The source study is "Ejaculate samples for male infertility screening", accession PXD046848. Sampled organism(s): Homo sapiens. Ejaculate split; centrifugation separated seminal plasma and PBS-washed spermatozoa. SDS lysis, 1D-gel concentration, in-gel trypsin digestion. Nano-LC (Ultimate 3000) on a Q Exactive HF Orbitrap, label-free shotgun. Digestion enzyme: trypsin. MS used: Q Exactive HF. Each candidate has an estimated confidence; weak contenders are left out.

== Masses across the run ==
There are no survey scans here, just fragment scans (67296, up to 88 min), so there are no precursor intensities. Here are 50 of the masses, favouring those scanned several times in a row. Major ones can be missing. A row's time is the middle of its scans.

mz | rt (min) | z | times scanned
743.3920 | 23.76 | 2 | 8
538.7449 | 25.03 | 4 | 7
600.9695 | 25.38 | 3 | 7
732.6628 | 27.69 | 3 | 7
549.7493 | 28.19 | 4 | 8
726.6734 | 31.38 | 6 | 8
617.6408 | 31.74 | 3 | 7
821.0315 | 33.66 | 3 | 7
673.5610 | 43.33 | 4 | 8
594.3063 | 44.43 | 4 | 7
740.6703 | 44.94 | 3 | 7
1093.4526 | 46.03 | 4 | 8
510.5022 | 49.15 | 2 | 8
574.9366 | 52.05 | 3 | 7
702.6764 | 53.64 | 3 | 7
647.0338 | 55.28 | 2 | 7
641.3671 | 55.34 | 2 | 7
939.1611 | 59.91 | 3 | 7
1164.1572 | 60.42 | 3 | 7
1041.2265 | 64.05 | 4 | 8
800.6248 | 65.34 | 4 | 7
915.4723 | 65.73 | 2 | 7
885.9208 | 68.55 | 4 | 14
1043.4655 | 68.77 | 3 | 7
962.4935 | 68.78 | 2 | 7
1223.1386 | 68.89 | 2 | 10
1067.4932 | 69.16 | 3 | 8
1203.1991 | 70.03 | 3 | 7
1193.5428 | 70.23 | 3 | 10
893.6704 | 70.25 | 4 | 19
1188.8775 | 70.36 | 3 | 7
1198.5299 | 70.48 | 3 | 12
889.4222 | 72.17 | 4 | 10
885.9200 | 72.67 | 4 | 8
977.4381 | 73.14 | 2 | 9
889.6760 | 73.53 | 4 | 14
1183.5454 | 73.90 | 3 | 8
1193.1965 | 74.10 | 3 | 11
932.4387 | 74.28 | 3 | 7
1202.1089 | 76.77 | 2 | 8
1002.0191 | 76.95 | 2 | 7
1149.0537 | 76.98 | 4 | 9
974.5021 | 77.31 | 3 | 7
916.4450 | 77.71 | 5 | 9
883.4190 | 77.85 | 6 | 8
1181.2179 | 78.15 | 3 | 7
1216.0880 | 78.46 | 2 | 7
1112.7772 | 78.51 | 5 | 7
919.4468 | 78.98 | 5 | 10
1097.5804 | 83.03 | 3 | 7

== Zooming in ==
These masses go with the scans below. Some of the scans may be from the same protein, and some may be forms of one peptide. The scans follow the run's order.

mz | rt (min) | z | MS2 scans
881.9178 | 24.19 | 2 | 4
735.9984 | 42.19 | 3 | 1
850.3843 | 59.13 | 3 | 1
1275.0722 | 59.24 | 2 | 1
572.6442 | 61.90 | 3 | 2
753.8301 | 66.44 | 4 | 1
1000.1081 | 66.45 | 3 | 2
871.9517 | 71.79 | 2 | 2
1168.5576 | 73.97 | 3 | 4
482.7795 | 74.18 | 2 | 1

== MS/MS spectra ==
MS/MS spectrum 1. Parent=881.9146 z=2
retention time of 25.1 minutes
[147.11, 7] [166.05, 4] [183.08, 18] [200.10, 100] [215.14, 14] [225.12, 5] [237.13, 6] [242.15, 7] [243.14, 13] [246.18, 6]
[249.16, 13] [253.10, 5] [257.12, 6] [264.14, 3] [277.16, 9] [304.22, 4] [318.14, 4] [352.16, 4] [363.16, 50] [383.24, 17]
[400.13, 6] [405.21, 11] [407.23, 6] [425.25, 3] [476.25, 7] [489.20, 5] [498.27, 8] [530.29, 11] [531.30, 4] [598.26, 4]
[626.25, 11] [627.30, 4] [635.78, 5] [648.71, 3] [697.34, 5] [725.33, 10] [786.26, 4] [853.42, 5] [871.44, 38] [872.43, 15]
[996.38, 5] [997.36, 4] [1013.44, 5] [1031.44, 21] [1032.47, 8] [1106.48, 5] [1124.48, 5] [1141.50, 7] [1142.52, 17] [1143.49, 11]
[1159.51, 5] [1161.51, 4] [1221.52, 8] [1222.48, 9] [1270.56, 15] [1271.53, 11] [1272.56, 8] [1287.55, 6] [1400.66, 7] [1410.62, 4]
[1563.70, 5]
Annotated peaks: 147.11 = y1, 183.08 = b2-NH3, 200.10 = b2, 237.13 = internal HV, 242.15 = internal LQ, 246.18 = y2, 249.16 = internal YL-CO, 257.12 = internal QQ, 277.16 = internal YL, 352.16 = internal DHV, 363.16 = b3, 383.24 = y3, 405.21 = internal QYL, 476.25 = b4, 498.27 = y4, 626.25 = internal PFEDH, 627.30 = y5, 635.78 = y10-NH3++, 853.42 = y7-H2O, 871.44 = y7, 1013.44 = y8-H2O, 1031.44 = y8, 1141.50 = y9-H2O, 1159.51 = y9, 1270.56 = y10-NH3, 1287.55 = y10, 1400.66 = y11, 1563.70 = y12
Best hit: AQYLQQC(cam)PFEDHVK - confident
From: Albumin (ALB, P02768)

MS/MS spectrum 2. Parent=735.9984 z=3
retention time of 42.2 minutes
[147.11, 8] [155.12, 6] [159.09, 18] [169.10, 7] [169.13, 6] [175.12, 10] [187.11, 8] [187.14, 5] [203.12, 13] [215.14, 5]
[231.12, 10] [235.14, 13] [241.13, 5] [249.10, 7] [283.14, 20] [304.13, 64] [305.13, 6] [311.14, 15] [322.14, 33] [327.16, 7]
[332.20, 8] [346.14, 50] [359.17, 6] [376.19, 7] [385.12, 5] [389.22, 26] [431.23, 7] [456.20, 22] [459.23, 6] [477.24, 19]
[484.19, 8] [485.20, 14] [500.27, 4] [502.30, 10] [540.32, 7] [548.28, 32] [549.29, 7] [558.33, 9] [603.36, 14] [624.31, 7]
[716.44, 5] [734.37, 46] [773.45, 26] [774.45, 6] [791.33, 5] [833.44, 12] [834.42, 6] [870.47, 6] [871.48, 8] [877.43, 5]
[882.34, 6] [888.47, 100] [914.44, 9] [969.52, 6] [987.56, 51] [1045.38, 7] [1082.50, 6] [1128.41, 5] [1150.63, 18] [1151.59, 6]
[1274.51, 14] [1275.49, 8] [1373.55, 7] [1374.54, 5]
Annotated peaks: 159.09 = Imm-W, 175.12 = y1, 359.17 = y3-NH3, 376.19 = y3, 385.12 = b4, 459.23 = y4-H2O, 477.24 = y4, 484.19 = b5, 548.28 = y5, 734.37 = y6, 833.44 = y7, 882.34 = b8, 1045.38 = b9, 1128.41 = b10-H2O, 1274.51 = b11, 1373.55 = b12
Best hit: C(pyrocam)SGPVC(cam)THYTQVVWATSNR - likely
From: Cysteine-rich secretory protein LCCL domain-containing 1 (CRISPLD1, Q9H336), if the peptide is right

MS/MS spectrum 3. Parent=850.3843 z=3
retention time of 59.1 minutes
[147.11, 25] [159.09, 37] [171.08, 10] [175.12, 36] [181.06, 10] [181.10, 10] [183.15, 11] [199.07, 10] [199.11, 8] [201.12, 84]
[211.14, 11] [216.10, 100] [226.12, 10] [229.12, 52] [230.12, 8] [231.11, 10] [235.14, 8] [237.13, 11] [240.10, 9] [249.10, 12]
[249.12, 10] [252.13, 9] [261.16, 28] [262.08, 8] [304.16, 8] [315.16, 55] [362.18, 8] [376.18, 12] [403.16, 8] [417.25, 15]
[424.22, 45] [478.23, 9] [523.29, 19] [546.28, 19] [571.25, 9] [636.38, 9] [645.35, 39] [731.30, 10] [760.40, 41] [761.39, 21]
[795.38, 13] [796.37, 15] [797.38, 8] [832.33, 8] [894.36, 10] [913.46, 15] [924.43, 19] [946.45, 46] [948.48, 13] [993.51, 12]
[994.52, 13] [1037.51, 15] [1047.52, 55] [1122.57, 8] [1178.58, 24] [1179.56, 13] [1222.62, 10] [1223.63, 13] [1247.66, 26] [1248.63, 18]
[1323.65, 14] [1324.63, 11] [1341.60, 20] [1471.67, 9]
Annotated peaks: 159.09 = Imm-W, 175.12 = y1, 199.07 = b2-NH3, 216.10 = b2, 304.16 = y2, 315.16 = b3, 403.16 = internal TWD, 417.25 = y3, 478.23 = b4, 546.28 = y4, 645.35 = y5, 760.40 = y6, 946.45 = y7, 1047.52 = y8, 1341.60 = y10
Best hit: SQVYPTASNMEYMTWDVELER - confident
From: Cysteine-rich secretory protein LCCL domain-containing 1 (CRISPLD1, Q9H336)

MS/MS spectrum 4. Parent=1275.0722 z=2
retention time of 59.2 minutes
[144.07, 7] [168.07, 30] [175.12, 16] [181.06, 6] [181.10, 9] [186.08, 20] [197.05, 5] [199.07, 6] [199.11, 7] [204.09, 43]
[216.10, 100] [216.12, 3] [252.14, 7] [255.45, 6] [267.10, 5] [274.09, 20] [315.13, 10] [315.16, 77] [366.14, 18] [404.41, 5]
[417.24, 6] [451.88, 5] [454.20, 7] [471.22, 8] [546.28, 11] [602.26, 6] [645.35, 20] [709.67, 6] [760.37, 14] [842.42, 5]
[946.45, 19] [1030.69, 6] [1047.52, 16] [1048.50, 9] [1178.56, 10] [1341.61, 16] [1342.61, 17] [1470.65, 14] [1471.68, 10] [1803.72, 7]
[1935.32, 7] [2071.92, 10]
Same neutral mass as scan 3, in a different charge state and at about the same time. The peaks in common include scan 3's b3, y1, y3, y4, y5, y7, y8 and y10.
Annotated peaks: 175.12 = y1, 181.10 = internal PT-H2O, 199.07 = b2-NH3, 199.11 = internal PT, 216.10 = b2, 315.16 = b3, 417.24 = y3, 546.28 = y4, 602.26 = internal PTASNM, 645.35 = y5, 760.37 = y6, 946.45 = y7, 1047.52 = y8, 1178.56 = y9, 1341.61 = y10, 1342.61 = y10 iso1, 1470.65 = y11, 2071.92 = y17
Best hit: SQVYPTASNMEYMTWDVELER - confident
From: Cysteine-rich secretory protein LCCL domain-containing 1 (CRISPLD1, Q9H336)

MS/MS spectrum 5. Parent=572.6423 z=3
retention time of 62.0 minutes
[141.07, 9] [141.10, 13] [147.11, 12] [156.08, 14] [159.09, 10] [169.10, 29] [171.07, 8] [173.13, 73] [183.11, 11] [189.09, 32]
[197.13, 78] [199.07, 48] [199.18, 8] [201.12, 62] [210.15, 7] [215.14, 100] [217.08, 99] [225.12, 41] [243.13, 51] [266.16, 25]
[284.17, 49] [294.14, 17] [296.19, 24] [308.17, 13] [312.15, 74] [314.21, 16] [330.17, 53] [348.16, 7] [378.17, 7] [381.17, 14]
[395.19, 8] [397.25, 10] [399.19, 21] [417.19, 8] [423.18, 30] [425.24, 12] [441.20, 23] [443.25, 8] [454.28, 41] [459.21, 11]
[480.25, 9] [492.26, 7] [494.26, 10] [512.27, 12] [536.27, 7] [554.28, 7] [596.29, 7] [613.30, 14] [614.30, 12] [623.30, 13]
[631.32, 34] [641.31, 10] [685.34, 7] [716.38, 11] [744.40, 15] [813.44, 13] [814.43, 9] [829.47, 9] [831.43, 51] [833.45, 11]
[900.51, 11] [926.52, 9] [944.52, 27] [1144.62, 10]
Annotated peaks: 147.11 = y1, 266.16 = y2-H2O, 284.17 = y2, 397.25 = y3, 614.30 = y5, 926.52 = y7, 944.52 = b8
Best hit: LPLETAYRRGC(cam)LHK via the M+2 peak - unlikely
From: Epiplakin (EPPK1, P58107), if the peptide is right

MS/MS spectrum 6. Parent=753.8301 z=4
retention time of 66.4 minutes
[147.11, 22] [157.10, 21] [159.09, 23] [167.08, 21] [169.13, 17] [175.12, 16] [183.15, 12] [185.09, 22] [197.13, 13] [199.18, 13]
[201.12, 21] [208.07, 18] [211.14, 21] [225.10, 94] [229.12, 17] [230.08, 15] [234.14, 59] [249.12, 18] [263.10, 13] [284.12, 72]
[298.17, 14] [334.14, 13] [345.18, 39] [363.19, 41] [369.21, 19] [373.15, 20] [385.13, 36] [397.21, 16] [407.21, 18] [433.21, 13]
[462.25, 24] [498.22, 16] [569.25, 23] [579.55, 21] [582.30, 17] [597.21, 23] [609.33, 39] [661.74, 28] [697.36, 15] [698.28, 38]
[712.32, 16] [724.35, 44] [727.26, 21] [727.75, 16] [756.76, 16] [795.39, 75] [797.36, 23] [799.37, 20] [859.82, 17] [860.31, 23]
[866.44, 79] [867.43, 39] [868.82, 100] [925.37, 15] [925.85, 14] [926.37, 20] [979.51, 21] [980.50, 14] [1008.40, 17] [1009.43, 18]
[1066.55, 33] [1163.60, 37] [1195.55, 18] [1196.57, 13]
Annotated peaks: 147.11 = y1, 157.10 = internal PS-CO, 167.08 = internal PS-H2O, 183.15 = internal LP-CO, 185.09 = internal PS, 201.12 = internal SL, 211.14 = internal LP, 225.10 = b2, 229.12 = internal EV, 230.08 = internal ND, 234.14 = y2, 263.10 = internal DF, 284.12 = internal PAD, 298.17 = internal LPS, 334.14 = internal ADF, 345.18 = y3-H2O, 363.19 = y3, 369.21 = internal PSLA, 385.13 = b3, 397.21 = internal PADL, 433.21 = internal ADFV, 462.25 = y4, 498.22 = b4, 569.25 = b5, 582.30 = y11++, 597.21 = b10++, 609.33 = y5, 661.74 = b11++, 698.28 = b6, 724.35 = y6, 727.26 = b12++, 795.39 = y7, 797.36 = b7, 859.82 = b15-H2O++, 860.31 = b15-NH3++, 866.44 = y8, 868.82 = b15++, 925.37 = b16++, 979.51 = y9, 1008.40 = b18-H2O++, 1066.55 = y10, 1163.60 = y11
Best hit: SHC(cam)IAEVENDEMPADLPSLAADFVESK and a potassium ion in place of a proton (+37.956 Da), position not fixed by the fragments - probable
From: Albumin (ALB, P02768)

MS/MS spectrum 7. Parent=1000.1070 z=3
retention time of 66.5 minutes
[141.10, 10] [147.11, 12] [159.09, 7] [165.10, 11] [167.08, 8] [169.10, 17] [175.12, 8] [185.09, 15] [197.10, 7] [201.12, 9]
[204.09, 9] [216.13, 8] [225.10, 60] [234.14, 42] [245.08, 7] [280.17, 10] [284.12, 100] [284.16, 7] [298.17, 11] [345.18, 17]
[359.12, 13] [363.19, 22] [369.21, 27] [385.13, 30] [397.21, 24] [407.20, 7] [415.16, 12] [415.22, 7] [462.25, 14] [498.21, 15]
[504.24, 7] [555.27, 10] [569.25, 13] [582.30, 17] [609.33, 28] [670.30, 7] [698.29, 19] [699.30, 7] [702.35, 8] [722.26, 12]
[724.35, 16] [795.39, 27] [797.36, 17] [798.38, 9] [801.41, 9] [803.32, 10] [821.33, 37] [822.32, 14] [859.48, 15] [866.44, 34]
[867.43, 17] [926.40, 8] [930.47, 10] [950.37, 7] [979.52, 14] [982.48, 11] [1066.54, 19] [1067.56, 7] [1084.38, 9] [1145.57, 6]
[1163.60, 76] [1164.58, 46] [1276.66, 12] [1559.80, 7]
Compared with scan 6, the neutral mass is about 13.99 Da lighter. The peaks in common include scan 6's y5, y6, y7, y8, y9, y10, y11 and y11++.
Annotated peaks: 141.10 = internal PA-CO, 147.11 = y1, 167.08 = internal PS-H2O, 169.10 = internal PA, 185.09 = internal PS, 197.10 = a2, 201.12 = internal SL, 216.13 = y2-H2O, 225.10 = b2, 234.14 = y2, 245.08 = internal DE, 280.17 = internal LPS-H2O, 284.12 = internal PAD, 298.17 = internal LPS, 345.18 = y3-H2O, 359.12 = internal END, 363.19 = y3, 369.21 = internal PSLA, 385.13 = b3, 397.21 = internal PADL, 415.16 = internal MPAD, 462.25 = y4, 498.21 = b4, 569.25 = b5, 582.30 = y11++, 609.33 = y5, 722.26 = b6, 724.35 = y6, 795.39 = y7, 803.32 = b7-H2O, 821.33 = b7, 866.44 = y8, 950.37 = b8, 979.52 = y9, 1066.54 = y10, 1145.57 = y11-H2O, 1163.60 = y11, 1276.66 = y12, 1559.80 = y15
Best hit: SHC(cam)IAEVENDEMPADLPSLAADFVESK with an aluminium ion in place of three protons (+23.958 Da) (unlocalised) - probable
From: Albumin (ALB, P02768)

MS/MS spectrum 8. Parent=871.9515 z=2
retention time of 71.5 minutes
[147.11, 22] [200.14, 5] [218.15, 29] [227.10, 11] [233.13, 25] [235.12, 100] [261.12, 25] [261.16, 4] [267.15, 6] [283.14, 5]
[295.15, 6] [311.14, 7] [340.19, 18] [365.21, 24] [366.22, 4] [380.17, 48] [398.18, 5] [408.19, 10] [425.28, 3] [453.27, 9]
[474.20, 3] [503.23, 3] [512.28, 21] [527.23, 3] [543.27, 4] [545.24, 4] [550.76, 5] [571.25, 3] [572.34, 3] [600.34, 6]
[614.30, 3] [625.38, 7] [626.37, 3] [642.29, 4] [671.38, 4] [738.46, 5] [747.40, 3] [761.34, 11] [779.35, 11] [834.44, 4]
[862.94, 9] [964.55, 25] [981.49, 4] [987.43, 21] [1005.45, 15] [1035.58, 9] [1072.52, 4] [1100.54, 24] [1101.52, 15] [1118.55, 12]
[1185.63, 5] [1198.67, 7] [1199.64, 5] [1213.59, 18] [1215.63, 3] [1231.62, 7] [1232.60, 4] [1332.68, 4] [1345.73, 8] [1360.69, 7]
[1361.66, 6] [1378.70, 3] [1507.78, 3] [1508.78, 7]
Annotated peaks: 147.11 = y1, 200.14 = y2-H2O, 218.15 = y2, 227.10 = internal PE, 233.13 = internal PY-CO, 235.12 = b2, 261.12 = internal PY, 261.16 = internal LF, 267.15 = internal FF-CO, 283.14 = internal YF-CO, 295.15 = internal FF, 311.14 = internal YF, 340.19 = internal PEL, 365.21 = y3, 380.17 = b3-H2O, 398.18 = b3, 408.19 = internal PYF, 453.27 = internal PELL, 474.20 = internal YFY, 503.23 = b8++, 512.28 = y4, 527.23 = b4-H2O, 545.24 = b4, 550.76 = b9-H2O++, 571.25 = internal PYFY, 600.34 = internal PELLF, 625.38 = y5, 642.29 = internal PYFYA, 738.46 = y6, 761.34 = b6-H2O, 779.35 = b6, 862.94 = parent-H2O++, 964.55 = y8, 987.43 = b8-H2O, 1005.45 = b8, 1035.58 = y9, 1100.54 = b9-H2O, 1118.55 = b9, 1198.67 = y10, 1213.59 = b10-H2O, 1231.62 = b10, 1345.73 = y11, 1360.69 = b11-H2O, 1378.70 = b11, 1508.78 = y12
Best hit: HPYFYAPELLFFAK - confident
From: Albumin (ALB, P02768)

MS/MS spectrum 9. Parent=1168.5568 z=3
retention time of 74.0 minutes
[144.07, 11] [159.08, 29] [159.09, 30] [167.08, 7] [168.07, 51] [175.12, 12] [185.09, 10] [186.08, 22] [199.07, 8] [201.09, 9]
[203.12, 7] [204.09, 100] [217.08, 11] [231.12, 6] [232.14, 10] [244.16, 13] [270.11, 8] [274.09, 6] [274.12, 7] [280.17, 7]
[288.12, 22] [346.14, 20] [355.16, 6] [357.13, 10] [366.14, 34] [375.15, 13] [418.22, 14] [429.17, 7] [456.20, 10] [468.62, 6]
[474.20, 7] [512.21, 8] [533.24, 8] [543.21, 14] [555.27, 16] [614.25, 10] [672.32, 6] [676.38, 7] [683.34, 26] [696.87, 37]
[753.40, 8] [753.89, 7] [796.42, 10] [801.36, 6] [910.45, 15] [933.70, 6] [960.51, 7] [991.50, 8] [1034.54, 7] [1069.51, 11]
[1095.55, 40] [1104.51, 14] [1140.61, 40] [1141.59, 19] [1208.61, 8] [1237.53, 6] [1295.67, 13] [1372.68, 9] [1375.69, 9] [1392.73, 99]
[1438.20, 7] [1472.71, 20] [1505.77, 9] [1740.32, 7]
Annotated peaks: 159.08 = b2, 159.09 = Imm-W, 167.08 = internal PS-H2O, 175.12 = y1, 185.09 = internal PS, 199.07 = internal ES-H2O, 201.09 = internal AE, 217.08 = internal ES, 232.14 = y2, 270.11 = b3-H2O, 274.12 = internal SW, 288.12 = b3, 357.13 = b4-H2O, 375.15 = b4, 418.22 = y3, 474.20 = internal AESW, 543.21 = b5-H2O, 555.27 = y4, 614.25 = b6-H2O, 683.34 = y6, 696.87 = y13++, 753.40 = y14++, 796.42 = y7, 910.45 = y8, 1034.54 = y20++, 1095.55 = y10, 1208.61 = y11, 1295.67 = y12, 1375.69 = y13-NH3, 1392.73 = y13
Best hit: SAESWAESC(cam)LWEHGPASLLPSIGQNLGAHWGR - confident
From: Cysteine-rich secretory protein LCCL domain-containing 1 (CRISPLD1, Q9H336)

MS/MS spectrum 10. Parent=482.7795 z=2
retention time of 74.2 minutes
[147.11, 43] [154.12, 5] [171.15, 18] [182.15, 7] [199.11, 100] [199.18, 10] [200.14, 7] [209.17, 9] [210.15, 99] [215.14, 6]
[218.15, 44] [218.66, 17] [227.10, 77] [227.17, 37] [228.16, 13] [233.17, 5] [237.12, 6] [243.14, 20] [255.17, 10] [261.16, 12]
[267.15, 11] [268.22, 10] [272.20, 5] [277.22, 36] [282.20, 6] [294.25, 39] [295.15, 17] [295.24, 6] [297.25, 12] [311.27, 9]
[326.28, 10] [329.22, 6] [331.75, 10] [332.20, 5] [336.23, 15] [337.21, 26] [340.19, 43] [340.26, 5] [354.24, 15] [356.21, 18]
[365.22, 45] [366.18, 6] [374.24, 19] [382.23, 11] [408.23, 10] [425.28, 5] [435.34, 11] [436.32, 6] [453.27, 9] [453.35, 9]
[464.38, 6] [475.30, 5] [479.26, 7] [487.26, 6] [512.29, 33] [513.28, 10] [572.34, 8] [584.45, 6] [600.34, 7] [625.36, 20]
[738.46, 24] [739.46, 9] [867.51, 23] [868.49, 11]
Relative to scan 8, the neutral mass is about 778.34 Da lighter. The peaks in common include scan 8's y1, y2, y3, y4, y5 and y6. Moved by the same mass: that scan's b8 to 227.10 (b2 here), b10 to 453.27 (b4 here).
Annotated peaks: 147.11 = y1, 199.11 = a2, 199.18 = internal LL-CO, 215.14 = internal EL-CO, 218.15 = y2, 227.10 = b2, 227.17 = internal LL, 233.17 = internal LF-CO, 243.14 = internal EL, 261.16 = internal LF, 267.15 = internal FF-CO, 295.15 = internal FF, 340.19 = b3, 365.22 = y3, 374.24 = internal LLF, 408.23 = internal LFF, 425.28 = a4, 453.27 = b4, 512.29 = y4, 572.34 = a5, 600.34 = b5, 625.36 = y5, 738.46 = y6, 867.51 = y7
Best hit: PELLFFAK - confident
From: Albumin (ALB, P02768)

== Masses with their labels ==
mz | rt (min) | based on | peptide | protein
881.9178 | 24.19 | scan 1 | AQYLQQC(cam)PFEDHVK | ALB
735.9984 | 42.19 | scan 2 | C(pyrocam)SGPVC(cam)THYTQVVWATSNR (uncertain) | CRISPLD1, if the peptide is right
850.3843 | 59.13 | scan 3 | SQVYPTASNMEYMTWDVELER | CRISPLD1
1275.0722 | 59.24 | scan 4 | SQVYPTASNMEYMTWDVELER | CRISPLD1
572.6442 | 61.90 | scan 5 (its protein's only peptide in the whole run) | LPLETAYRRGC(cam)LHK via the M+2 peak (only a guess) | EPPK1, if the peptide is right (rests on one peptide)
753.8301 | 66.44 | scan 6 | SHC(cam)IAEVENDEMPADLPSLAADFVESK + a potassium ion in place of a proton (+37.956 Da) (site open) | ALB
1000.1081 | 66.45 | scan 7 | SHC(cam)IAEVENDEMPADLPSLAADFVESK with an aluminium ion in place of three protons (+23.958 Da) (unlocalised) | ALB
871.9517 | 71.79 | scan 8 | HPYFYAPELLFFAK | ALB
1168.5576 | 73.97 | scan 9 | SAESWAESC(cam)LWEHGPASLLPSIGQNLGAHWGR | CRISPLD1
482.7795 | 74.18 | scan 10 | PELLFFAK | ALB

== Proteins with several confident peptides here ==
- Scans 1, 6, 7, 8 and 10: 4 peptides of Albumin (ALB, P02768). These scans cover residues 52-65, 170-183 and 311-337 of its 609 residues.
- Scans 3, 4 and 9: 2 peptides of Cysteine-rich secretory protein LCCL domain-containing 1 (CRISPLD1, Q9H336). These scans cover residues 74-126 of its 500 residues. Scan 2 may belong here too.